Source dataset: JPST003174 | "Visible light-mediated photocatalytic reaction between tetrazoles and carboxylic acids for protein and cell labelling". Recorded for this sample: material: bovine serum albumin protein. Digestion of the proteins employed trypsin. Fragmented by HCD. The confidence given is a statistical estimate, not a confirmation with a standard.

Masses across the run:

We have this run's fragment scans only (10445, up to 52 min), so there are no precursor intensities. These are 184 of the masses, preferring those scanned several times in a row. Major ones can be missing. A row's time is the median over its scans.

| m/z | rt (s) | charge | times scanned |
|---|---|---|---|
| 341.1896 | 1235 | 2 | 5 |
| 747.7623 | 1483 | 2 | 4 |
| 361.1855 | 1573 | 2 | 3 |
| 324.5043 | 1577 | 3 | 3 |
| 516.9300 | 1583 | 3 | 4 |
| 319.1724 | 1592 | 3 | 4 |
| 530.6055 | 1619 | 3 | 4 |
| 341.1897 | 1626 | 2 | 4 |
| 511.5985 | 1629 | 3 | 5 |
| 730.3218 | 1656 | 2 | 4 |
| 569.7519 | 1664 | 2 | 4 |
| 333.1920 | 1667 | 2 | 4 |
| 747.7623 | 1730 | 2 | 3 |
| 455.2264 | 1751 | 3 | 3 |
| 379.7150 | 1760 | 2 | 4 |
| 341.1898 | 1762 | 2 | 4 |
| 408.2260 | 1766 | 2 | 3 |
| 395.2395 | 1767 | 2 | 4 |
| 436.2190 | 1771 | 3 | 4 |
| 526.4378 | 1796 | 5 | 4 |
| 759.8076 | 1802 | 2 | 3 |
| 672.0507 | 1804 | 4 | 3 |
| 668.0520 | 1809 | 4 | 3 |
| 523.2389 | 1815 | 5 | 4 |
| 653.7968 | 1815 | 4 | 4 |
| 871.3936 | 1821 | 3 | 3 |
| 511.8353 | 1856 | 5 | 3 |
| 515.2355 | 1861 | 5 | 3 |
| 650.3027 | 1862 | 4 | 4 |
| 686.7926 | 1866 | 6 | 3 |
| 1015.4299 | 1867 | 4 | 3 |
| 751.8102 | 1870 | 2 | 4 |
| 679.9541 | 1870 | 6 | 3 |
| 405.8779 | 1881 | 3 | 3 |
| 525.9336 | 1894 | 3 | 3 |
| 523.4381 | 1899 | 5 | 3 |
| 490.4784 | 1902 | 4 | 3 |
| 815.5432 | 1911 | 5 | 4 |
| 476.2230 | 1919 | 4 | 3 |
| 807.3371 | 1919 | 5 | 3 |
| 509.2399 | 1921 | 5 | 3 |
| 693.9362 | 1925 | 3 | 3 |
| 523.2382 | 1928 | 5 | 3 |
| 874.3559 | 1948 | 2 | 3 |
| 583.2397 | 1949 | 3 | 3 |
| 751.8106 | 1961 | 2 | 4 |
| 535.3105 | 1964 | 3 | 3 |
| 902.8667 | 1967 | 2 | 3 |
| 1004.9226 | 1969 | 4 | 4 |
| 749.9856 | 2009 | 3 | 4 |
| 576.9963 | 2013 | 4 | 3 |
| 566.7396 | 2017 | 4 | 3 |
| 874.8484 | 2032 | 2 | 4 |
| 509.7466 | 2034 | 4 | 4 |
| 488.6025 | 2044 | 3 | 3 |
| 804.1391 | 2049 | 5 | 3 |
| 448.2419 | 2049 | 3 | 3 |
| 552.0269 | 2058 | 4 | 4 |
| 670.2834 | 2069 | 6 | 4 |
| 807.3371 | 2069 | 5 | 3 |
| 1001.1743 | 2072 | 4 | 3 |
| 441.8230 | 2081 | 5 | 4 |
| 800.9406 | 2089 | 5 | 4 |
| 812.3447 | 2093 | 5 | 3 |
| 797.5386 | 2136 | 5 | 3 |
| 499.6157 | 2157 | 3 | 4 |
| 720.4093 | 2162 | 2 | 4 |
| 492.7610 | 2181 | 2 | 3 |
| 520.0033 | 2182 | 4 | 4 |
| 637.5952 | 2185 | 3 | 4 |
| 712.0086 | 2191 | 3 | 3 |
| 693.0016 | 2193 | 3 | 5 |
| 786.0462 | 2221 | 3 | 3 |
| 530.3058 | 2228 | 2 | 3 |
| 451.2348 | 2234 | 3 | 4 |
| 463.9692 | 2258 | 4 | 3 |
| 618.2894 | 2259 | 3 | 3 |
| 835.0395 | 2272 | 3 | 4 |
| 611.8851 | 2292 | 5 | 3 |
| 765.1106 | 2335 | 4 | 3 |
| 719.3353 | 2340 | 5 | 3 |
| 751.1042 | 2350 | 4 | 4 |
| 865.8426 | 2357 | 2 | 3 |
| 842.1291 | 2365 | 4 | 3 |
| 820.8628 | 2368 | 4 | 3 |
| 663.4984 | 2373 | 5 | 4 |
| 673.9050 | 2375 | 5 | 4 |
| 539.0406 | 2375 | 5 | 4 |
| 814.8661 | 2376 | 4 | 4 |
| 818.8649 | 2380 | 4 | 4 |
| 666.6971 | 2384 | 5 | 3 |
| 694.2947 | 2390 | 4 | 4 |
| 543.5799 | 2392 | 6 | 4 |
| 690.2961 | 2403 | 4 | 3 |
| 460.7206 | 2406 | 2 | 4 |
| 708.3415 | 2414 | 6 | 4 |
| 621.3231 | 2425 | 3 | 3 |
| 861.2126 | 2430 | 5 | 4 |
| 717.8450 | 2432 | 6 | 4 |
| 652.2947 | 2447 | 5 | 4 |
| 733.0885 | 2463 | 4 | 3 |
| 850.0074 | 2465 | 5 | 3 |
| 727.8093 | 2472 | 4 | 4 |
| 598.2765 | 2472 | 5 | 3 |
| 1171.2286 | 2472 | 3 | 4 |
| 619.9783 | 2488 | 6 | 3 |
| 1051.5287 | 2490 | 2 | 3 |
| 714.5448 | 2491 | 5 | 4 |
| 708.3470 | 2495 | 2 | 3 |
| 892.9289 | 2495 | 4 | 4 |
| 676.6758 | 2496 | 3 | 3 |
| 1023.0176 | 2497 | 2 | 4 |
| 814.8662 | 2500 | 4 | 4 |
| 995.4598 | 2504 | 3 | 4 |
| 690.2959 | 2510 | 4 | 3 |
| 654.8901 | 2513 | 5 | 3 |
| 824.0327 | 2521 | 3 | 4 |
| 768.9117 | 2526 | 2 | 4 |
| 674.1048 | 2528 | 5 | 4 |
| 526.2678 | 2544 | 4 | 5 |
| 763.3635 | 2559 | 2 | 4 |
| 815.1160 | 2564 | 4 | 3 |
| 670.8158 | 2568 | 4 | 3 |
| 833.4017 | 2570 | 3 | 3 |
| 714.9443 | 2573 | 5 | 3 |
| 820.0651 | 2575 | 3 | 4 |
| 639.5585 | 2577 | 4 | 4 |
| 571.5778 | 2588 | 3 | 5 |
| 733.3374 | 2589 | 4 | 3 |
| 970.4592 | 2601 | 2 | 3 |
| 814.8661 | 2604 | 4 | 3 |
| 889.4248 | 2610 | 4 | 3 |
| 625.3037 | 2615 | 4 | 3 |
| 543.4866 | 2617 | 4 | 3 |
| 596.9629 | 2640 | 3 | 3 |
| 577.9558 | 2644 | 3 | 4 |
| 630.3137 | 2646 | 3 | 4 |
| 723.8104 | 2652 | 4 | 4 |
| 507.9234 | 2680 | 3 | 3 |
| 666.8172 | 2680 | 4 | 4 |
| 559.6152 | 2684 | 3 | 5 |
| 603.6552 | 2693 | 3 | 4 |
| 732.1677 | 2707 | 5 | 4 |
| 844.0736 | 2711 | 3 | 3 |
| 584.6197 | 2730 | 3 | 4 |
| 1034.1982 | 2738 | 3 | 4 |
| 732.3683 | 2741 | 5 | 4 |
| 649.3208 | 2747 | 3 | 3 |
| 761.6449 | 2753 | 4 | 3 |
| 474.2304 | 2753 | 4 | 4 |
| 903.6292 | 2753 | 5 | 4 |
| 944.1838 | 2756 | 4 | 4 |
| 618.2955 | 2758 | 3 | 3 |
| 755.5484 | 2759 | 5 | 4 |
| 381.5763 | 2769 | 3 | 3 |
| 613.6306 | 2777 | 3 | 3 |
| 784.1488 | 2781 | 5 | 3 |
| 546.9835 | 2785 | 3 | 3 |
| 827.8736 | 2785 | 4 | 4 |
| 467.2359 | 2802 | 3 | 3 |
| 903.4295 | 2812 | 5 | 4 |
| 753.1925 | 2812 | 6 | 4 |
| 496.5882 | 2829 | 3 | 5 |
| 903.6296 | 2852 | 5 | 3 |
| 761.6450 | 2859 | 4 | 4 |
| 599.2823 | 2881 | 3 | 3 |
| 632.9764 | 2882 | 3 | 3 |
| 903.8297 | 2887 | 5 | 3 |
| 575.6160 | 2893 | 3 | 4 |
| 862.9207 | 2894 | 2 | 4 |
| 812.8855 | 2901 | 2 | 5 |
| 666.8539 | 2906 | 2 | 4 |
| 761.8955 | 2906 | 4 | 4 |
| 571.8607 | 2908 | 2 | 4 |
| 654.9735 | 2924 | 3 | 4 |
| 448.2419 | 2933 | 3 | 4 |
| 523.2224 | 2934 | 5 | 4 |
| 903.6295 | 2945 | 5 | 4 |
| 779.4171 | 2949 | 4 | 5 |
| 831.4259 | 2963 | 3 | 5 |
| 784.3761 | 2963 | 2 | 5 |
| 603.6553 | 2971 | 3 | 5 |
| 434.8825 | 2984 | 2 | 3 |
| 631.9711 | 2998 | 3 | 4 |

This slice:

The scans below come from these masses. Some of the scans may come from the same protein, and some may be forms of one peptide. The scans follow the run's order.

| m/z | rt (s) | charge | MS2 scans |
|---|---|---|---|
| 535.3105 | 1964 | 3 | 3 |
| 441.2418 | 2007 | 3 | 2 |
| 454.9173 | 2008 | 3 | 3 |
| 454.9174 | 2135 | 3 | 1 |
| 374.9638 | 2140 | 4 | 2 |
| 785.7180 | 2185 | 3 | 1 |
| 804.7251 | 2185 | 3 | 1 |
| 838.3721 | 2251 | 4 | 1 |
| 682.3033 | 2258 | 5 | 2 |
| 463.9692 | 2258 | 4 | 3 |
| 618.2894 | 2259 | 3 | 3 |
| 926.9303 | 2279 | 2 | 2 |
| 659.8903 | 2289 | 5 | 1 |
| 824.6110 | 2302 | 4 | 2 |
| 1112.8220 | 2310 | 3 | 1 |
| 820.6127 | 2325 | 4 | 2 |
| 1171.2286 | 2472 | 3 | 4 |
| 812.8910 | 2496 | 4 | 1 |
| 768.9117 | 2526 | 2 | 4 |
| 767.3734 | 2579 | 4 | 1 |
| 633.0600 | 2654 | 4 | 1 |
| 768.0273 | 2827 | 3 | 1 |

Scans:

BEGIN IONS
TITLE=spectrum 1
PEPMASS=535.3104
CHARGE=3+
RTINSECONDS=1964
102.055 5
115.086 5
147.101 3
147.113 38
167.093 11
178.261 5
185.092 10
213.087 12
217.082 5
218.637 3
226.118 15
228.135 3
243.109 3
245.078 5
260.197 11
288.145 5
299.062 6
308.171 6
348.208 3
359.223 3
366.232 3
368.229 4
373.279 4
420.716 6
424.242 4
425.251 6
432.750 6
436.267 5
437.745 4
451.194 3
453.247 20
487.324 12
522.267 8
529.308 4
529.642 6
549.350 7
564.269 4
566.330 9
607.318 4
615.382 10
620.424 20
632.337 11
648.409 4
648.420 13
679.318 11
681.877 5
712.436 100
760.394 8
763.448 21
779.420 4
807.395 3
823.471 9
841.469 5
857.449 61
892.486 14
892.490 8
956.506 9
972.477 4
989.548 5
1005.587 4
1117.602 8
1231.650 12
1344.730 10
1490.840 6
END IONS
Hits: {"LKH(+57.02)LVDEPQNLIK": "50%", "(+57.02)-LKHLVDEPQNLIK": "20%"}
The peaks do not settle the modification site.
From: Albumin (ALB, P02769), if the peptide is right
Interpreted peaks under the best match: 102.055 [imm E], 147.113 [y1], 217.082 [internal DE-CO], 218.637 [b3^2+], 226.118 [internal PQ], 228.135 [internal NL], 243.109 [internal QN], 245.078 [internal DE], 260.197 [y2], 308.171 [internal H(+57.02)L], 348.208 [y6-NH3^2+], 373.279 [y3], 436.267 [b3], 437.745 [b7-H2O^2+], 453.247 [internal PQNL], 487.324 [y4], 522.267 [internal H(+57.02)LVD], 529.308 [parent-H2O^3+], 529.642 [parent-H2O^3+ 13C], 549.350 [b4], 566.330 [internal PQNLI], 607.318 [b10-H2O^2+], 615.382 [y5], 620.424 [a5], 648.420 [b5], 681.877 [y11^2+], 712.436 [y6], 763.448 [b6], 823.471 [y7-H2O], 892.490 [b7], 956.506 [y8], 989.548 [b8], 1117.602 [b9], 1231.650 [b10], 1344.730 [b11], 1490.840 [y12]

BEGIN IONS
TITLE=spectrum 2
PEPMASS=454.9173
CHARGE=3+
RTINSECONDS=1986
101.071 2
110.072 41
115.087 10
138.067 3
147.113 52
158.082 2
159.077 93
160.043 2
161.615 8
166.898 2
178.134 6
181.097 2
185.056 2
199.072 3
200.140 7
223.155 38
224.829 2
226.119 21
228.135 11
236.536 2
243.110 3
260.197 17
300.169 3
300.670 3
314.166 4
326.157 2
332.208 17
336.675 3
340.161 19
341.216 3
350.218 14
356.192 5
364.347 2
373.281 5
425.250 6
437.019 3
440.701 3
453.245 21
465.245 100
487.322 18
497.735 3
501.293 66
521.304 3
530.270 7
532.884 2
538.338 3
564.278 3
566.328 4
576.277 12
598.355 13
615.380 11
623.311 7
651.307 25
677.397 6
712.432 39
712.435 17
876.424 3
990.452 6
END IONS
Hits: {"HLVDE(+57.02)PQNLIK": "90%"}
From: Albumin (ALB, P02769)
Interpreted peaks: 101.071 [imm Q], 110.072 [imm H], 147.113 [y1], 200.140 [internal NL-CO], 223.155 [a2], 226.119 [internal PQ], 228.135 [internal NL], 243.110 [internal QN], 260.197 [y2], 326.157 [b5^2+], 332.208 [b3-H2O], 340.161 [internal PQN], 341.216 [internal NLI], 350.218 [b3], 356.192 [internal QNL], 373.281 [y3], 453.245 [internal PQNL], 465.245 [b4], 487.322 [y4], 566.328 [internal PQNLI], 598.355 [y5-NH3], 615.380 [y5], 623.311 [a5], 651.307 [b5], 712.435 [y6], 876.424 [b7], 990.452 [b8]

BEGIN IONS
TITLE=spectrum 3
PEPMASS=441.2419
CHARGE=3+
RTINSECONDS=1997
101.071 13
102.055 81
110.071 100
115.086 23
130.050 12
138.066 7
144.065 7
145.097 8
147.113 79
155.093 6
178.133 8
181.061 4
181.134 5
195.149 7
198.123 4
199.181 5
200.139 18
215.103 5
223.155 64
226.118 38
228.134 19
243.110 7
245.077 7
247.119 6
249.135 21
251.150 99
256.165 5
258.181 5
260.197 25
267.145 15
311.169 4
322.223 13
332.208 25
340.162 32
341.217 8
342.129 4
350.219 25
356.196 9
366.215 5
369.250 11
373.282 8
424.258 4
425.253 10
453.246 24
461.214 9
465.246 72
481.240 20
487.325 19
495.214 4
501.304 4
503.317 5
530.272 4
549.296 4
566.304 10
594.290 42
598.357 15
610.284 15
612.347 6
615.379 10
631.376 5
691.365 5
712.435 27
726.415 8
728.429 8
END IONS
Against scan 2, the neutral mass is about 41.03 Da lighter. Shared peaks include scan 2's b3, b4, y1, y2, y3, y4 and y5.
Hits: {"HLVDEP(+15.99)QNLIK": "70%"}
From: Albumin (ALB, P02769), if the peptide is right
Interpreted peaks: 101.071 [imm Q], 102.055 [imm E], 110.071 [imm H], 147.113 [y1], 200.139 [internal NL-CO], 215.103 [internal VD], 223.155 [a2], 228.134 [internal NL], 243.110 [internal QN], 245.077 [internal DE], 251.150 [b2], 260.197 [y2], 322.223 [a3], 332.208 [b3-H2O], 341.217 [internal NLI], 350.219 [b3], 356.196 [internal QNL], 373.282 [y3], 465.246 [b4], 487.325 [y4], 594.290 [b5], 598.357 [y5-NH3], 615.379 [y5], 728.429 [y6]

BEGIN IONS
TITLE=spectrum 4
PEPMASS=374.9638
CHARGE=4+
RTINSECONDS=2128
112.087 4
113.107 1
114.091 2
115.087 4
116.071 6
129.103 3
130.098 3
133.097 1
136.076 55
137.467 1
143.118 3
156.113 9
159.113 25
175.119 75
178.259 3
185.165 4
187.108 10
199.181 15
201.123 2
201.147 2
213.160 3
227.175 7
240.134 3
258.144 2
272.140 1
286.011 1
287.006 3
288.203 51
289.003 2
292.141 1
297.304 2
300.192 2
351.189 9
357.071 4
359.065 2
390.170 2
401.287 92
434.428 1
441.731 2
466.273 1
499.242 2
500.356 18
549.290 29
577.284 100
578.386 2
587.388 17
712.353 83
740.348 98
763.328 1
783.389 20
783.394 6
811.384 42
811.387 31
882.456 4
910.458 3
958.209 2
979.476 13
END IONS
Hits: {"(+57.02)-RHPEYAVSVLLR": "65%", "RH(+57.02)PEYAVSVLLR": "10%"}
The peaks do not settle the modification site.
From: Albumin (ALB, P02769), if the peptide is right
Interpreted peaks under the best match: 112.087 [imm R-NH3], 136.076 [imm Y], 159.113 [internal VS-CO], 175.119 [y1], 185.165 [internal VL-CO], 187.108 [internal VS], 199.181 [internal LL-CO], 201.147 [y3^2+], 213.160 [internal VL], 227.175 [internal LL], 240.134 [internal AVS-H2O], 258.144 [internal AVS], 288.203 [y2], 300.192 [internal SVL], 351.189 [b2], 401.287 [y3], 499.242 [b8^2+], 500.356 [y4], 549.290 [a4], 577.284 [b4], 587.388 [y5], 712.353 [a5], 740.348 [b5], 783.389 [a6], 811.384 [b6], 882.456 [a7], 910.458 [b7], 979.476 [b8-H2O]

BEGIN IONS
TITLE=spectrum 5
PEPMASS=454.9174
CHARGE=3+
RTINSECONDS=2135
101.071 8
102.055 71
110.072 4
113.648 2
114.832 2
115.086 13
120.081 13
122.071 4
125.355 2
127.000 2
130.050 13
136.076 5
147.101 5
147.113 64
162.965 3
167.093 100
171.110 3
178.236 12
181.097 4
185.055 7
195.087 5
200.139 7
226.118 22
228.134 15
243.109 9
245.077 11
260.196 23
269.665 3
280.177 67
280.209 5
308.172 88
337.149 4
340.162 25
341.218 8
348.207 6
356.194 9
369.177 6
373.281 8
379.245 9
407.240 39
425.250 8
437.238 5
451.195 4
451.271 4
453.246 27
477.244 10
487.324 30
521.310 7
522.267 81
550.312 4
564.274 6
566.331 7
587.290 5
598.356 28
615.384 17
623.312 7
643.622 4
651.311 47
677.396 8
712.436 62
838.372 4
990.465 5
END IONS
Same precursor as scan 2, but 2 min later. A modification may sit on another residue here, which would move the fragments between the two sites. The peaks in common include that scan's b5, b8, y1, y2, y3, y4, y5 and y6.
Hits: {"(+57.02)-HLVDEPQNLIK": "60%", "H(+57.02)LVDEPQNLIK": "30%"}
The peaks do not settle the modification site.
From: Albumin (ALB, P02769)
Interpreted peaks under the best match: 101.071 [imm Q], 102.055 [imm E], 110.072 [imm H], 147.113 [y1], 167.093 [a1], 195.087 [b1], 200.139 [internal NL-CO], 226.118 [internal PQ], 228.134 [internal NL], 243.109 [internal QN], 245.077 [internal DE], 260.196 [y2], 280.177 [a2], 308.172 [b2], 340.162 [internal PQN], 341.218 [internal NLI], 348.207 [y6-NH3^2+], 356.194 [internal QNL], 373.281 [y3], 379.245 [a3], 407.240 [b3], 453.246 [internal PQNL], 487.324 [y4], 522.267 [b4], 566.331 [internal PQNLI], 598.356 [y5-NH3], 615.384 [y5], 623.312 [a5], 651.311 [b5], 712.436 [y6], 990.465 [b8]

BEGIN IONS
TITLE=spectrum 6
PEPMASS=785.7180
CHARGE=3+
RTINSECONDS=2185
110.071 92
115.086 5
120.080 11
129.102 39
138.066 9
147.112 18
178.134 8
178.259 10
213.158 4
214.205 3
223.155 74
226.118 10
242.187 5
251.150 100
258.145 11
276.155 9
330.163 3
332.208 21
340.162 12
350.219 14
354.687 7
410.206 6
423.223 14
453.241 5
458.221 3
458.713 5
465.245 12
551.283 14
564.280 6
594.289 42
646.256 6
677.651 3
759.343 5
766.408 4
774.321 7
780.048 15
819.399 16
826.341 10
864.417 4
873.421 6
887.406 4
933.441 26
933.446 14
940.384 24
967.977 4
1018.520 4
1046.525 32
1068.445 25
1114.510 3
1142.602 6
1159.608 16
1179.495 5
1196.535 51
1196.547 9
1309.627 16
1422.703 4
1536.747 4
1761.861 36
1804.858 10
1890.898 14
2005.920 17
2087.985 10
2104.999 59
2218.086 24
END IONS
Compared with scan 2, this peptide measures about 992.40 Da heavier. Recurring here: that scan's b3, b4 and y1.
Hits: {"HLVDEPQNLIKQNC(+57.02)DQFEK": "99%"}
From: Albumin (ALB, P02769)
Interpreted peaks: 110.071 [imm H], 120.080 [imm F], 129.102 [y1-H2O], 147.112 [y1], 213.158 [internal LV], 223.155 [a2], 226.118 [internal PQ], 242.187 [internal IK], 251.150 [b2], 258.145 [y2-H2O], 276.155 [y2], 332.208 [b3-H2O], 340.162 [internal PQN], 350.219 [b3], 410.206 [b7^2+], 423.223 [y3], 458.221 [b8-H2O^2+], 458.713 [b8-NH3^2+], 465.245 [b4], 551.283 [y4], 594.289 [b5], 780.048 [parent-NH3^3+], 819.399 [b7], 826.341 [y6], 933.441 [b8], 940.384 [y7], 1046.525 [b9], 1068.445 [y8], 1159.608 [b10], 1196.535 [y9], 1309.627 [y10], 1422.703 [y11], 1536.747 [y12], 1761.861 [y14], 1804.858 [b15], 1890.898 [y15], 2005.920 [y16], 2087.985 [y17-NH3], 2104.999 [y17], 2218.086 [y18]

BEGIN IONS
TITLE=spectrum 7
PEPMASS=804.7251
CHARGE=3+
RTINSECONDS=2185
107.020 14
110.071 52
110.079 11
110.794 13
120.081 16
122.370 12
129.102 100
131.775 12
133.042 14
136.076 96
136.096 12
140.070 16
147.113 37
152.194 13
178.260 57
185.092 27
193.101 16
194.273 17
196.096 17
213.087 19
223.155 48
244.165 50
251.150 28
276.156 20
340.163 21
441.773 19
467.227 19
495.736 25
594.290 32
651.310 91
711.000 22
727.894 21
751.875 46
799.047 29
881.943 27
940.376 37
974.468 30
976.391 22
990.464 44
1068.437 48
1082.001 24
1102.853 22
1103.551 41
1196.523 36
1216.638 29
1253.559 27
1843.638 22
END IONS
Against scan 6, this peptide measures about 57.02 Da heavier. Shared peaks include scan 6's b2, y1, y2, y7, y8 and y9. Moved by the same mass: scan 6's b5 to 651.310, b8 to 990.464, b9 to 1103.551, b10 to 1216.638.
Hits: {"HLVDE(+57.02)PQNLIKQNC(+57.02)DQFEK": "65%", "HLVD(+57.02)EPQNLIKQNC(+57.02)DQFEK": "5%"}
The peaks do not settle the modification site.
From: Albumin (ALB, P02769), if the peptide is right
Interpreted peaks under the best match: 110.071 [imm H], 120.081 [imm F], 129.102 [y1-H2O], 133.042 [imm C(cam)], 147.113 [y1], 223.155 [a2], 251.150 [b2], 276.156 [y2], 340.163 [internal PQN], 495.736 [b8^2+], 651.310 [b5], 727.894 [b12-H2O^2+], 799.047 [parent-NH3^3+], 940.376 [y7], 974.468 [y15^2+], 990.464 [b8], 1068.437 [y8], 1103.551 [b9], 1196.523 [y9], 1216.638 [b10]

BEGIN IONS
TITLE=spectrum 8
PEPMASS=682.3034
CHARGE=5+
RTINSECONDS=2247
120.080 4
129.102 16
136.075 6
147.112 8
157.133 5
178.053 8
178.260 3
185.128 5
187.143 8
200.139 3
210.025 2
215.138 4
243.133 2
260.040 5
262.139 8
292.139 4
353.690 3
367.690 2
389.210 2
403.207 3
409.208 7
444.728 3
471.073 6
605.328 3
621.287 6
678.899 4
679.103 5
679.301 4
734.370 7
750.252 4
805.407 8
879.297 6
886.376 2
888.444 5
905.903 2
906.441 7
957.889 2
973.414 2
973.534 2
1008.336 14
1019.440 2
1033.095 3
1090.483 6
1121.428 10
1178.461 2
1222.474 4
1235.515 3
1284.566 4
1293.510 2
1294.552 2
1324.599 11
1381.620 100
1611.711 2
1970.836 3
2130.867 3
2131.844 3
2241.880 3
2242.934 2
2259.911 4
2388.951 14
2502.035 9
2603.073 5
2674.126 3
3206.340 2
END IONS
Hits: {"LAKEYEATLEEC(+57.02)C(+57.02)AKDDPH(+57.02)AC(+57.02)YSTVFDK": "50%", "LAKEYEATLEEC(+57.02)C(+57.02)AK(+57.02)DDPHAC(+57.02)YSTVFDK": "20%", "LAKEYEATLEEC(+57.02)C(+57.02)AKD(+57.02)DPHAC(+57.02)YSTVFDK": "10%", "LAKEYEATLEEC(+57.02)C(+57.02)AKDD(+57.02)PHAC(+57.02)YSTVFDK": "10%"}
The peaks do not settle the modification site.
From: Albumin (ALB, P02769)
Interpreted peaks under the best match: 120.080 [imm F], 129.102 [y1-H2O], 136.075 [imm Y], 147.112 [y1], 157.133 [a2], 185.128 [b2], 187.143 [internal TL-CO], 200.139 [internal AK], 215.138 [internal TL], 243.133 [internal LE], 262.139 [y2], 292.139 [internal PH(+57.02)], 367.690 [b6^2+], 403.207 [b7^2+], 409.208 [y3], 444.728 [b8-H2O^2+], 605.328 [b5], 678.899 [parent-NH3^5+], 679.103 [parent-NH3^5+ 13C], 679.301 [parent-NH3^5+ 13C2], 734.370 [b6], 805.407 [b7], 888.444 [b8-H2O], 905.903 [y15^2+], 1019.440 [y8], 1090.483 [y9], 1284.566 [y10], 1381.620 [y11], 1970.836 [y16], 2130.867 [y17], 2241.880 [y18-H2O], 2259.911 [y18], 2388.951 [y19], 2502.035 [y20], 2603.073 [y21], 2674.126 [y22], 3206.340 [y26-NH3]

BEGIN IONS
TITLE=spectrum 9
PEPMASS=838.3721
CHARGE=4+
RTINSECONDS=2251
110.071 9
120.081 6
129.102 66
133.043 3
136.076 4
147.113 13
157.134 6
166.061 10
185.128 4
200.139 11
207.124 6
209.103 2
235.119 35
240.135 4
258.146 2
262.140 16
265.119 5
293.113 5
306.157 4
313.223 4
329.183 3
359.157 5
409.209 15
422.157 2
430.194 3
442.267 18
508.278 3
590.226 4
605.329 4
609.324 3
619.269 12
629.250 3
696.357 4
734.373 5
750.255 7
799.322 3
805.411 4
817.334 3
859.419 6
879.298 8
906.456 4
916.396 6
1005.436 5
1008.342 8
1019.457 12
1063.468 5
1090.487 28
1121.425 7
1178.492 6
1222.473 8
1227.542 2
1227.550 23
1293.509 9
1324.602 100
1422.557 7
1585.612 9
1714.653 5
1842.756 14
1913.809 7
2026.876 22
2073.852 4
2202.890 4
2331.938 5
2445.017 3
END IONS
Hits: {"LAKEYEATLEEC(+57.02)C(+57.02)AKDDPHAC(+57.02)YSTVFDK": "99%"}
From: Albumin (ALB, P02769)
Interpreted peaks: 110.071 [imm H], 120.081 [imm F], 129.102 [y1-H2O], 133.043 [imm C(cam)], 136.076 [imm Y], 147.113 [y1], 157.134 [a2], 185.128 [b2], 200.139 [internal AK], 207.124 [internal PH-CO], 209.103 [internal HA], 235.119 [internal PH], 240.135 [internal KE-H2O], 258.146 [internal KE], 262.140 [y2], 265.119 [internal EY-CO], 293.113 [internal EY], 306.157 [internal PHA], 313.223 [b3], 329.183 [internal AKE], 359.157 [internal KDD], 409.209 [y3], 422.157 [internal EYE], 430.194 [internal AKDD], 442.267 [b4], 508.278 [y4], 605.329 [b5], 609.324 [y5], 629.250 [internal PHAC(+57.02)Y], 696.357 [y6], 734.373 [b6], 805.411 [b7], 859.419 [y7], 906.456 [b8], 1005.436 [b17-NH3^2+], 1019.457 [y8], 1090.487 [y9], 1227.550 [y10], 1324.602 [y11], 1913.809 [y16], 2026.876 [b17], 2073.852 [y17], 2202.890 [y18], 2331.938 [y19], 2445.017 [y20]

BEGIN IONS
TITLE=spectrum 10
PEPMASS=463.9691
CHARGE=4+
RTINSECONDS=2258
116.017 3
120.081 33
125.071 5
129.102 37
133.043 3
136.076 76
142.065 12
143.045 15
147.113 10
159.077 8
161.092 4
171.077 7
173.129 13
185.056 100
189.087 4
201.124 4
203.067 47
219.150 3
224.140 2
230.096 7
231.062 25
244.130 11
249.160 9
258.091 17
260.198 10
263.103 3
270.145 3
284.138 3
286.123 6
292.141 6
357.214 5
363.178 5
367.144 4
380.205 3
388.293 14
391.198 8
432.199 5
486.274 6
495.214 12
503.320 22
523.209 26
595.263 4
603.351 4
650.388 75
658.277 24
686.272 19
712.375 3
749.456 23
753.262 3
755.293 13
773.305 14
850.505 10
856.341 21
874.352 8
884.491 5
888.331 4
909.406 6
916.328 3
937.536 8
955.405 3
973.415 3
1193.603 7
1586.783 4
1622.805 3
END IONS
Hits: {"DDPH(+57.02)AC(+57.02)YSTVFDKLK": "65%"}
From: Albumin (ALB, P02769), if the peptide is right
Interpreted peaks: 120.081 [imm F], 129.102 [y1-H2O], 133.043 [imm C(cam)], 136.076 [imm Y], 147.113 [y1], 161.092 [internal ST-CO], 171.077 [internal ST-H2O], 173.129 [internal TV-CO], 189.087 [internal ST], 201.124 [internal TV], 203.067 [a2], 231.062 [b2], 244.130 [internal DK], 260.198 [y2], 263.103 [internal FD], 292.141 [internal PH(+57.02)], 357.214 [internal DKL], 363.178 [internal PH(+57.02)A], 388.293 [y3], 391.198 [internal FDK], 503.320 [y4], 523.209 [internal PH(+57.02)AC(+57.02)], 650.388 [y5], 686.272 [internal PH(+57.02)AC(+57.02)Y], 749.456 [y6], 753.262 [b6], 773.305 [internal PH(+57.02)AC(+57.02)YS], 850.505 [y7], 888.331 [a7], 916.328 [b7], 937.536 [y8], 1622.805 [y13]

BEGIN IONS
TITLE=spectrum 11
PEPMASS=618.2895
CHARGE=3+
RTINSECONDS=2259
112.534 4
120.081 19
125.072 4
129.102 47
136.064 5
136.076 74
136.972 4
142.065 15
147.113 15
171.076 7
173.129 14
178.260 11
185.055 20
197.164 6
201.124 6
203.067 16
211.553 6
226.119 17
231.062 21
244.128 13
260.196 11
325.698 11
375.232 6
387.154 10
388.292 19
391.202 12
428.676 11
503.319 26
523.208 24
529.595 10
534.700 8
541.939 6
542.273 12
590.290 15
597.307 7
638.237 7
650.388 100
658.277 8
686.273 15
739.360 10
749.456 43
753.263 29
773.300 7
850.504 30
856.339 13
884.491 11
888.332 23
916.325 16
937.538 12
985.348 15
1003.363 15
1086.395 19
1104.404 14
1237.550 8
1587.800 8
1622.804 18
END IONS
Hits: {"DDPH(+57.02)AC(+57.02)YSTVFDKLK": "65%"}
From: Albumin (ALB, P02769), if the peptide is right
Interpreted peaks: 120.081 [imm F], 129.102 [y1-H2O], 136.076 [imm Y], 147.113 [y1], 173.129 [internal TV-CO], 201.124 [internal TV], 203.067 [a2], 231.062 [b2], 244.128 [internal DK], 260.196 [y2], 325.698 [y5^2+], 375.232 [y6^2+], 388.292 [y3], 503.319 [y4], 523.208 [internal PH(+57.02)AC(+57.02)], 650.388 [y5], 686.273 [internal PH(+57.02)AC(+57.02)Y], 749.456 [y6], 753.263 [b6], 773.300 [internal PH(+57.02)AC(+57.02)YS], 850.504 [y7], 888.332 [a7], 916.325 [b7], 937.538 [y8], 985.348 [b8-H2O], 1003.363 [b8], 1086.395 [b9-H2O], 1104.404 [b9], 1622.804 [y13]

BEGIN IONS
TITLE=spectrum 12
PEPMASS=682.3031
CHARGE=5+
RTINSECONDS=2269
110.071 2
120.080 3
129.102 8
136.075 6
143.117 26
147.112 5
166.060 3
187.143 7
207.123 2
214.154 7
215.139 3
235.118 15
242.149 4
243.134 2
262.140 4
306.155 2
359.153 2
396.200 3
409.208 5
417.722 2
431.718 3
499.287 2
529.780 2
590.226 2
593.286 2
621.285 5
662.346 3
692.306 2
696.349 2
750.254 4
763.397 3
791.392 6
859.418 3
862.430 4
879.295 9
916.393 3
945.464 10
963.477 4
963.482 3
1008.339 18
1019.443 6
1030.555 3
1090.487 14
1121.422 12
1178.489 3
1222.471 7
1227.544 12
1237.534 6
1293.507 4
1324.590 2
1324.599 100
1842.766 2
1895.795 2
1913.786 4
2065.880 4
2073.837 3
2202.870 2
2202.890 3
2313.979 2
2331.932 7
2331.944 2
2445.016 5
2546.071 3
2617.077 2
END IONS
Compared with scan 9, the neutral mass is about 57.02 Da heavier. The peaks in common include scan 9's y8, y9, y10, y11, y17, y18, y19 and y20. Shifted by that mass: scan 9's b2 to 242.149, b4 to 499.287, b5 to 662.346, b6 to 791.392, b7 to 862.430.
Hits: {"(+57.02)-LAKEYEATLEEC(+57.02)C(+57.02)AKDDPHAC(+57.02)YSTVFDK": "70%"}
From: Albumin (ALB, P02769), if the peptide is right
Interpreted peaks: 110.071 [imm H], 120.080 [imm F], 129.102 [y1-H2O], 136.075 [imm Y], 143.117 [a1], 147.112 [y1], 187.143 [internal TL-CO], 207.123 [internal PH-CO], 214.154 [a2], 215.139 [internal TL], 235.118 [internal PH], 242.149 [b2], 243.134 [internal LE], 262.140 [y2], 306.155 [internal PHA], 359.153 [internal KDD], 396.200 [b6^2+], 409.208 [y3], 431.718 [b7^2+], 499.287 [b4], 529.780 [b9-H2O^2+], 662.346 [b5], 696.349 [y6], 763.397 [a6], 791.392 [b6], 859.418 [y7], 862.430 [b7], 945.464 [b8-H2O], 963.477 [b8], 1019.443 [y8], 1090.487 [y9], 1227.544 [y10], 1324.599 [y11], 1895.795 [y16-H2O], 2065.880 [b17-H2O], 2073.837 [y17], 2202.890 [y18], 2331.932 [y19], 2445.016 [y20], 2546.071 [y21], 2617.077 [y22]

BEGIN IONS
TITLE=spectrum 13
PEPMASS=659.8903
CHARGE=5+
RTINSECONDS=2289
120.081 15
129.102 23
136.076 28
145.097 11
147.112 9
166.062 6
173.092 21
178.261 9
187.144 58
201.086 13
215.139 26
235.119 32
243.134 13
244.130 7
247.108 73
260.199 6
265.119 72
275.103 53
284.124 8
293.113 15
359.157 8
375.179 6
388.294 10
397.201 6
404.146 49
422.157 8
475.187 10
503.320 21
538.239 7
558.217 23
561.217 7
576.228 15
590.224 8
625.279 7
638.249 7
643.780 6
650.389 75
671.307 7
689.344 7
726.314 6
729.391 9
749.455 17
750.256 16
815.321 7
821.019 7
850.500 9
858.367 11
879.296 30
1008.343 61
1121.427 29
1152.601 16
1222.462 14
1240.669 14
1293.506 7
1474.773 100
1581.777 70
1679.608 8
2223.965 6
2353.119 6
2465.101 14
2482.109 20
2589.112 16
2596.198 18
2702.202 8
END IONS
Hits: {"EYEATLEEC(+57.02)C(+57.02)AKDDPH(+15.99)AC(+57.02)YSTVFDKLK": "20%", "EYEATLEEC(+57.02)C(+57.02)AKDDP(+15.99)HAC(+57.02)YSTVFDKLK": "15%"}
The peaks do not settle the modification site.
From: Albumin (ALB, P02769), if the peptide is right
Interpreted peaks under the best match: 120.081 [imm F], 129.102 [y1-H2O], 136.076 [imm Y], 147.112 [y1], 260.199 [y2], 265.119 [a2], 275.103 [b2-H2O], 293.113 [b2], 359.157 [internal KDD], 388.294 [y3], 404.146 [b3-H2O], 422.157 [b3], 475.187 [b4-H2O], 503.320 [y4], 576.228 [b5-H2O], 650.389 [y5], 749.455 [y6], 850.500 [y7], 1581.777 [y13], 2589.112 [y21], 2702.202 [y22]

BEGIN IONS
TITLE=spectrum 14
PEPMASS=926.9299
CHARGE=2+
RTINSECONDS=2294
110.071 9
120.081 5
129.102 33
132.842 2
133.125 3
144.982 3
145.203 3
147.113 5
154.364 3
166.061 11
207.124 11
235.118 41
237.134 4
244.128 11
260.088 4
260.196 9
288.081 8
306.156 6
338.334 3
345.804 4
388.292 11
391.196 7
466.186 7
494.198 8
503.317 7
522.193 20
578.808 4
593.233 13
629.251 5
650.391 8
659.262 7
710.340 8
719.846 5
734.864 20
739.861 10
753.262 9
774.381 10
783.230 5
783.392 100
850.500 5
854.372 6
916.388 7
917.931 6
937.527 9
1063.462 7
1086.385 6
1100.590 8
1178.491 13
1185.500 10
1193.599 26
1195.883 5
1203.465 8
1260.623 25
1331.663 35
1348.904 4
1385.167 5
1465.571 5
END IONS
Hits: {"(+57.02)-DDPHAC(+57.02)YSTVFDKLK": "45%", "DD(+57.02)PHAC(+57.02)YSTVFDKLK": "15%", "D(+57.02)DPHAC(+57.02)YSTVFDKLK": "15%"}
The peaks do not settle the modification site.
From: Albumin (ALB, P02769), if the peptide is right
Interpreted peaks under the best match: 110.071 [imm H], 120.081 [imm F], 129.102 [y1-H2O], 147.113 [y1], 207.124 [internal PH-CO], 235.118 [internal PH], 244.128 [internal DK], 260.088 [a2], 260.196 [y2], 288.081 [b2], 306.156 [internal PHA], 388.292 [y3], 391.196 [internal FDK], 466.186 [internal PHAC(+57.02)], 494.198 [a4], 503.317 [y4], 522.193 [b4], 593.233 [b5], 629.251 [internal PHAC(+57.02)Y], 650.391 [y5], 734.864 [y12^2+], 753.262 [b6], 774.381 [y13-H2O^2+], 783.392 [y13^2+], 850.500 [y7], 917.931 [parent-H2O^2+], 937.527 [y8], 1086.385 [b9-H2O], 1100.590 [y9], 1203.465 [b10], 1260.623 [y10], 1331.663 [y11], 1465.571 [b12]

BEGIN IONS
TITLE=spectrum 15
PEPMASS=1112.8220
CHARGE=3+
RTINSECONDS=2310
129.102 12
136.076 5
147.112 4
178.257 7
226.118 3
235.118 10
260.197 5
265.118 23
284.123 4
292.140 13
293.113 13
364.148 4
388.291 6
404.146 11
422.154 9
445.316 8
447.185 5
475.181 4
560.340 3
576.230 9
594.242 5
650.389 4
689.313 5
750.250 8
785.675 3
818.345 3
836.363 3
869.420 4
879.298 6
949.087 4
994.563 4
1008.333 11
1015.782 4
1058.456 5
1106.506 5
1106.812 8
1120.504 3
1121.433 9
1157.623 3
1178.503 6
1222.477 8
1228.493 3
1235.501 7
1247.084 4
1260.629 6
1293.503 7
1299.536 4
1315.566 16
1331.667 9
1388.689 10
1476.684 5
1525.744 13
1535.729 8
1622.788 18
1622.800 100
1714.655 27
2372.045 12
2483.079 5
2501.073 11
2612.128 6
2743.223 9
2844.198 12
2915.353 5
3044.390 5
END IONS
Hits: {"EYEATLEEC(+57.02)C(+57.02)AKDDPHAC(+57.02)YSTVFDK(+57.02)LK": "35%", "EYEATLEEC(+57.02)C(+57.02)AKDDPHAC(+57.02)YSTVFD(+57.02)KLK": "25%", "EYEATLEEC(+57.02)C(+57.02)AKDDPH(+57.02)AC(+57.02)YSTVFDKLK": "10%"}
The peaks do not settle the modification site.
From: Albumin (ALB, P02769), if the peptide is right
Interpreted peaks under the best match: 129.102 [y1-H2O], 136.076 [imm Y], 147.112 [y1], 235.118 [internal PH], 260.197 [y2], 265.118 [a2], 293.113 [b2], 364.148 [internal YEA], 404.146 [b3-H2O], 422.154 [b3], 445.316 [y3], 475.181 [b4-H2O], 560.340 [y4], 576.230 [b5-H2O], 594.242 [b5], 689.313 [b6-H2O], 818.345 [b7-H2O], 836.363 [b7], 869.420 [y14^2+], 994.563 [y8], 1106.506 [y18^2+], 1106.812 [parent-H2O^3+], 1157.623 [y9], 1315.566 [y21^2+], 1388.689 [y11], 1525.744 [y12], 1622.800 [y13], 1714.655 [b14], 2372.045 [y19], 2483.079 [y20-H2O], 2501.073 [y20], 2612.128 [y21-H2O], 2743.223 [y22], 3044.390 [y25]

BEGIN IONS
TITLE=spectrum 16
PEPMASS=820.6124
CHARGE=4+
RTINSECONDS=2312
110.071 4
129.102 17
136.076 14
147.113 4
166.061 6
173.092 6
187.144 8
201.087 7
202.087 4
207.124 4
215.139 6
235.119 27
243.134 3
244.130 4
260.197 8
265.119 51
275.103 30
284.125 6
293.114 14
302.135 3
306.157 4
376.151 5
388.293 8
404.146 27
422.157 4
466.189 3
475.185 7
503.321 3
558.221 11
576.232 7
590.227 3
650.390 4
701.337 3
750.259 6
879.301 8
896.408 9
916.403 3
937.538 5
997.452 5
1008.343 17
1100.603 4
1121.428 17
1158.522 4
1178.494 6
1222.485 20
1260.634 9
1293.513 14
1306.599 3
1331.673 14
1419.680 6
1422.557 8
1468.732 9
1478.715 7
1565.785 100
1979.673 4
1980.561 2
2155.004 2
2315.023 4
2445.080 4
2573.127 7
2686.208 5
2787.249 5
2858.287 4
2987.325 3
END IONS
Hits: {"EYEATLEEC(+57.02)C(+57.02)AKDDPHAC(+57.02)YSTVFDKLK": "99%"}
From: Albumin (ALB, P02769)
Interpreted peaks: 110.071 [imm H], 129.102 [y1-H2O], 136.076 [imm Y], 147.113 [y1], 173.092 [internal AT], 187.144 [internal TL-CO], 201.087 [internal EA], 207.124 [internal PH-CO], 215.139 [internal TL], 235.119 [internal PH], 243.134 [internal LE], 244.130 [internal KD], 260.197 [y2], 265.119 [a2], 275.103 [b2-H2O], 284.125 [internal EAT-H2O], 293.114 [b2], 302.135 [internal EAT], 306.157 [internal PHA], 388.293 [y3], 404.146 [b3-H2O], 422.157 [b3], 466.189 [internal PHAC(+57.02)], 475.185 [b4-H2O], 503.321 [y4], 576.232 [b5-H2O], 650.390 [y5], 937.538 [y8], 1100.603 [y9], 1260.634 [y10], 1331.673 [y11], 1468.732 [y12], 1565.785 [y13], 2155.004 [y18], 2315.023 [y19], 2573.127 [y21], 2686.208 [y22], 2787.249 [y23], 2858.287 [y24], 2987.325 [y25]

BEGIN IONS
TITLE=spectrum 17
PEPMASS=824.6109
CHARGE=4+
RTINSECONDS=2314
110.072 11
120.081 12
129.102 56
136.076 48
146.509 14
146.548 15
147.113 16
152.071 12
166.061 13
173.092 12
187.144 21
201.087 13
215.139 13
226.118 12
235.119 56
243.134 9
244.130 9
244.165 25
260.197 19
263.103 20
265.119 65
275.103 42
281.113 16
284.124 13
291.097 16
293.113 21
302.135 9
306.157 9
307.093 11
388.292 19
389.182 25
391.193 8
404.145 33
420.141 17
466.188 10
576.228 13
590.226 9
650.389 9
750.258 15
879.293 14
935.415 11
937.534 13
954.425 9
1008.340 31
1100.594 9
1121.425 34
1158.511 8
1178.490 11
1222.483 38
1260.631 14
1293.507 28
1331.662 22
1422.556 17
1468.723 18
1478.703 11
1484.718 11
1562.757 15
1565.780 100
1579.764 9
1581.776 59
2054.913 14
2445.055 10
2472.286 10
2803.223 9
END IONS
Hits: {"EYEATLEEC(+57.02)C(+57.02)AKDDPH(+15.99)AC(+57.02)YSTVFDKLK": "25%", "EYEATLEEC(+57.02)C(+57.02)AKDDP(+15.99)HAC(+57.02)YSTVFDKLK": "15%"}
The peaks do not settle the modification site.
From: Albumin (ALB, P02769), if the peptide is right
Interpreted peaks under the best match: 110.072 [imm H], 120.081 [imm F], 129.102 [y1-H2O], 136.076 [imm Y], 147.113 [y1], 260.197 [y2], 265.119 [a2], 275.103 [b2-H2O], 284.124 [internal EAT-H2O], 293.113 [b2], 302.135 [internal EAT], 388.292 [y3], 404.145 [b3-H2O], 576.228 [b5-H2O], 650.389 [y5], 937.534 [y8], 1100.594 [y9], 1260.631 [y10], 1331.662 [y11], 1484.718 [y12], 1581.776 [y13], 2803.223 [y23]

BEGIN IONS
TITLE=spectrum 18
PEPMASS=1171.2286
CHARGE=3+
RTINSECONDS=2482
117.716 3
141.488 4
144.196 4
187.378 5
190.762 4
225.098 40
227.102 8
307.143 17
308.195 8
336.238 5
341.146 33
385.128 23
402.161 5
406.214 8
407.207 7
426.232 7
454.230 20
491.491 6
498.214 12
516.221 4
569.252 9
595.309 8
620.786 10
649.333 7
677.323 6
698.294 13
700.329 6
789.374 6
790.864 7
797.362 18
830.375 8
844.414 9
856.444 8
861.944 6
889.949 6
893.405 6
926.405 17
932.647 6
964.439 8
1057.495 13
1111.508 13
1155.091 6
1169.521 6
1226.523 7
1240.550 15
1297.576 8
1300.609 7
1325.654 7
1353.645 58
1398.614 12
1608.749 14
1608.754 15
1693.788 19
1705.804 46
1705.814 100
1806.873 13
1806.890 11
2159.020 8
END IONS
Hits: {"SHC(+57.02)IAEVEKDAIPENLPPLTADFAEDKDVC(+57.02)K": "99%"}
From: Albumin (ALB, P02769)
Interpreted peaks: 225.098 [b2], 227.102 [internal PE], 307.143 [y2], 308.195 [internal LPP], 341.146 [internal PEN], 385.128 [b3], 406.214 [y3], 454.230 [internal IPEN], 498.214 [b4], 569.252 [b5], 595.309 [internal PPLTAD], 620.786 [b11^2+], 649.333 [y5], 677.323 [b12^2+], 698.294 [b6], 797.362 [b7], 844.414 [y15-H2O^2+], 893.405 [y7], 926.405 [b8], 964.439 [y8], 1111.508 [y9], 1169.521 [b10], 1226.523 [y10], 1240.550 [b11], 1297.576 [y11], 1325.654 [a12], 1353.645 [b12], 1398.614 [y12], 1608.754 [y14], 1693.788 [b15], 1705.814 [y15], 1806.873 [b16], 2159.020 [y19]

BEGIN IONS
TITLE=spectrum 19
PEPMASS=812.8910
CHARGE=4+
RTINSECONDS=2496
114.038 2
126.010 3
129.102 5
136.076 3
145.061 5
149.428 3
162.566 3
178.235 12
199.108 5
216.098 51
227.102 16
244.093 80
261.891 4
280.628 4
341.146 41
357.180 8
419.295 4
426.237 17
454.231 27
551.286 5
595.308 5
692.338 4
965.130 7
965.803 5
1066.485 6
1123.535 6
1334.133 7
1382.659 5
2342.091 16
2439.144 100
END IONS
Hits: {"(+57.02)-DAIPENLPPLTADFAEDKDVC(+57.02)KNYQEAK": "35%", "D(+57.02)AIPENLPPLTADFAEDKDVC(+57.02)KNYQEAK": "5%"}
The peaks do not settle the modification site.
From: Albumin (ALB, P02769), if the peptide is right
Interpreted peaks under the best match: 129.102 [y1-H2O], 136.076 [imm Y], 145.061 [a1], 199.108 [internal PE-CO], 216.098 [a2], 227.102 [internal PE], 244.093 [b2], 341.146 [internal PEN], 357.180 [b3], 426.237 [a4], 454.231 [b4], 595.308 [internal PPLTAD], 1066.485 [y18^2+], 1382.659 [y11], 2342.091 [y20], 2439.144 [y21]

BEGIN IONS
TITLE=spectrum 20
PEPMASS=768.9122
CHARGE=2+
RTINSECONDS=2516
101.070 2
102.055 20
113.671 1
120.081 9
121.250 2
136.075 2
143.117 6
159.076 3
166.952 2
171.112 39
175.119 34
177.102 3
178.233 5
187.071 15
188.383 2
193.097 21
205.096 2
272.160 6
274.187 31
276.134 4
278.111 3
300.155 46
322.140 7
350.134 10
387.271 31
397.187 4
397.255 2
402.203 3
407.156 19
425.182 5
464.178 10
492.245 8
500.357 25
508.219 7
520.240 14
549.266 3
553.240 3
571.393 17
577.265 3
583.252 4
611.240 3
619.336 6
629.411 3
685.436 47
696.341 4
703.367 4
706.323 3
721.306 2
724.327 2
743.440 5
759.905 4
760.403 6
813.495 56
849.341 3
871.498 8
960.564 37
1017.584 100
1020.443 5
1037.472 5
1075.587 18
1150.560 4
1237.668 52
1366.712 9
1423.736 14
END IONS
Hits: no reliable match

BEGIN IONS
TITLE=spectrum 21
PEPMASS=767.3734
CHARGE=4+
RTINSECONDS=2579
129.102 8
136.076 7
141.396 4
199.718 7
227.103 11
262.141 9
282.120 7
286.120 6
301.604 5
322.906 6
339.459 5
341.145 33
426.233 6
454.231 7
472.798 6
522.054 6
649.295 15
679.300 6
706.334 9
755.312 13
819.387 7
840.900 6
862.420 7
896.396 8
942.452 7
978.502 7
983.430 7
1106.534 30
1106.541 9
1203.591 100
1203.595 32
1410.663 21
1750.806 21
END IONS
Hits: {"SH(+57.02)C(+57.02)IAEVEKDAIPENLPPLTADFAEDK": "20%", "(+57.02)-SHC(+57.02)IAEVEKDAIPENLPPLTADFAEDK": "20%"}
The peaks do not settle the modification site.
From: Albumin (ALB, P02769), if the peptide is right
Interpreted peaks under the best match: 129.102 [y1-H2O], 227.103 [internal PE], 262.141 [y2], 282.120 [b2], 341.145 [internal PEN], 454.231 [internal IPEN], 649.295 [b11^2+], 755.312 [b6], 896.396 [y8], 983.430 [b8], 1106.534 [y10], 1203.591 [y11], 1410.663 [b12], 1750.806 [b15]

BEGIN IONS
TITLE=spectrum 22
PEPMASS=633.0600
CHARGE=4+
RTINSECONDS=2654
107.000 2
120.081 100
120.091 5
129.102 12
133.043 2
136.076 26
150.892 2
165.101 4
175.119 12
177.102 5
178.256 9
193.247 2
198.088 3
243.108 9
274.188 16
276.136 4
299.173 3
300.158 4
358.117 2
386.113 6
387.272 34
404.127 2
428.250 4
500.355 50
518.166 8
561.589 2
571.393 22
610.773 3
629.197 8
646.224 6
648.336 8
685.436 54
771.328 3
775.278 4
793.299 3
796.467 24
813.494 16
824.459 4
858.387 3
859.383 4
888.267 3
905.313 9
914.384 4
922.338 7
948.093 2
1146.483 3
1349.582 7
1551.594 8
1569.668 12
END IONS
Hits: {"QNC(+57.02)DQFEKLGEYGFQNALIVR": "99%"}
From: Albumin (ALB, P02769)
Interpreted peaks: 120.081 [imm F], 133.043 [imm C(cam)], 136.076 [imm Y], 175.119 [y1], 243.108 [b2], 274.188 [y2], 276.136 [internal QF], 299.173 [internal NAL], 300.158 [internal LGE], 386.113 [b3-NH3], 387.272 [y3], 404.127 [internal C(+57.02)DQ], 428.250 [internal EKLG], 500.355 [y4], 518.166 [b4], 571.393 [y5], 610.773 [b10^2+], 629.197 [b5-NH3], 646.224 [b5], 685.436 [y6], 775.278 [b6-H2O], 793.299 [b6], 796.467 [y7-NH3], 813.494 [y7], 905.313 [b7-NH3], 914.384 [b15-NH3^2+], 922.338 [b7], 1146.483 [b9-NH3], 1349.582 [b11], 1569.668 [b13]

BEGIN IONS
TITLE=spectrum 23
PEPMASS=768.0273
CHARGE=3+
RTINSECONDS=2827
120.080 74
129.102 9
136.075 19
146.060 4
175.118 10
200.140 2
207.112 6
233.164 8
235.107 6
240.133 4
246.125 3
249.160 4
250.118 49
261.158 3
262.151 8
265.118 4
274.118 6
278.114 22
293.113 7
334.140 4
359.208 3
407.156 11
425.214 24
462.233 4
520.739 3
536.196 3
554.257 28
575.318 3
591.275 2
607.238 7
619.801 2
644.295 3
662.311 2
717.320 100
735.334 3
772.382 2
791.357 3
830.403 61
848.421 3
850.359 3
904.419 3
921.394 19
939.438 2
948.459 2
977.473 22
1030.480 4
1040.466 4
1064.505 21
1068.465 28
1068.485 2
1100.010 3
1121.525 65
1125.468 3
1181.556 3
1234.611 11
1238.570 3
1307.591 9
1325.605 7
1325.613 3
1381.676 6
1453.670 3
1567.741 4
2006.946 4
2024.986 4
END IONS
Hits: {"NYQ(+0.98)EAKDAFLGSFLYEYSR": "90%", "N(+0.98)YQEAKDAFLGSFLYEYSR": "5%"}
The peaks do not settle the modification site.
From: Albumin (ALB, P02769)
Interpreted peaks under the best match: 120.080 [imm F], 136.075 [imm Y], 175.118 [y1], 200.140 [internal AK], 207.112 [internal SF-CO], 233.164 [internal FL-CO], 235.107 [internal SF], 250.118 [a2], 261.158 [internal FL], 262.151 [y2], 265.118 [internal YQ(+0.98)-CO], 278.114 [b2], 293.113 [internal YQ(+0.98)], 334.140 [internal DAF], 407.156 [b3], 425.214 [y3], 462.233 [internal KDAF], 536.196 [b4], 554.257 [y4], 591.275 [b10^2+], 607.238 [b5], 717.320 [y5], 735.334 [b6], 830.403 [y6], 848.421 [y14^2+], 850.359 [b7], 921.394 [b8], 939.438 [b16^2+], 948.459 [y16^2+], 977.473 [y7], 1040.466 [a9], 1064.505 [y8], 1068.465 [b9], 1121.525 [y9], 1181.556 [b10], 1234.611 [y10], 1238.570 [b11], 1307.591 [b12-H2O], 1325.605 [b12], 1381.676 [y11], 1567.741 [y13], 2006.946 [y17-H2O]

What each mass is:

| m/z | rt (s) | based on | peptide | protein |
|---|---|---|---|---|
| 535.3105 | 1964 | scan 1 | LKH(+57.02)LVDEPQNLIK (only a guess) | ALB, if the peptide is right |
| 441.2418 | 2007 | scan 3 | HLVDEP(+15.99)QNLIK (uncertain) | ALB, if the peptide is right |
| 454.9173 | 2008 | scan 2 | HLVDE(+57.02)PQNLIK | ALB |
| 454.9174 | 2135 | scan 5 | (+57.02)-HLVDEPQNLIK (site uncertain) | ALB |
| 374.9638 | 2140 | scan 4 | (+57.02)-RHPEYAVSVLLR (uncertain) | ALB, if the peptide is right |
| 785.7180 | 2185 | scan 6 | HLVDEPQNLIKQNC(+57.02)DQFEK | ALB |
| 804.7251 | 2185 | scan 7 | HLVDE(+57.02)PQNLIKQNC(+57.02)DQFEK (uncertain) | ALB, if the peptide is right |
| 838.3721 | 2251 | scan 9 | LAKEYEATLEEC(+57.02)C(+57.02)AKDDPHAC(+57.02)YSTVFDK | ALB |
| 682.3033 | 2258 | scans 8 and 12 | (+57.02)-LAKEYEATLEEC(+57.02)C(+57.02)AKDDPHAC(+57.02)YSTVFDK (uncertain) | ALB, if the peptide is right |
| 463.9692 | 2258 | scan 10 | DDPH(+57.02)AC(+57.02)YSTVFDKLK (uncertain) | ALB, if the peptide is right |
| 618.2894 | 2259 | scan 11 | DDPH(+57.02)AC(+57.02)YSTVFDKLK (uncertain) | ALB, if the peptide is right |
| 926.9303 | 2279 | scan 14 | (+57.02)-DDPHAC(+57.02)YSTVFDKLK (only a guess) | ALB, if the peptide is right |
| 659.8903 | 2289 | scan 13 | EYEATLEEC(+57.02)C(+57.02)AKDDPH(+15.99)AC(+57.02)YSTVFDKLK (only a guess) | ALB, if the peptide is right |
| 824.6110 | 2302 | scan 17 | EYEATLEEC(+57.02)C(+57.02)AKDDPH(+15.99)AC(+57.02)YSTVFDKLK (only a guess) | ALB, if the peptide is right |
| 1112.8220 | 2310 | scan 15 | EYEATLEEC(+57.02)C(+57.02)AKDDPHAC(+57.02)YSTVFDK(+57.02)LK (only a guess) | ALB, if the peptide is right |
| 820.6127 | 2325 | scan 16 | EYEATLEEC(+57.02)C(+57.02)AKDDPHAC(+57.02)YSTVFDKLK | ALB |
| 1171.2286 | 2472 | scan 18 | SHC(+57.02)IAEVEKDAIPENLPPLTADFAEDKDVC(+57.02)K | ALB |
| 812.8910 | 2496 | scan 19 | (+57.02)-DAIPENLPPLTADFAEDKDVC(+57.02)KNYQEAK (only a guess) | ALB, if the peptide is right |
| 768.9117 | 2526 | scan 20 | unlabelled | - |
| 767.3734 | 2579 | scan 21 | SH(+57.02)C(+57.02)IAEVEKDAIPENLPPLTADFAEDK (only a guess) | ALB, if the peptide is right |
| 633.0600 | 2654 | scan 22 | QNC(+57.02)DQFEKLGEYGFQNALIVR | ALB |
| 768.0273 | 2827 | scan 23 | NYQ(+0.98)EAKDAFLGSFLYEYSR (site uncertain) | ALB |

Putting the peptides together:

- Scans 2, 5, 6, 8, 9, 16, 18, 22 and 23: 7 peptides of Albumin (ALB, P02769). These scans cover residues 310-359 and 372-433 of its 607 residues. Scans 1, 3, 4, 7, 10, 11, 12, 13, 14, 15, 17, 19 and 21 may belong here too.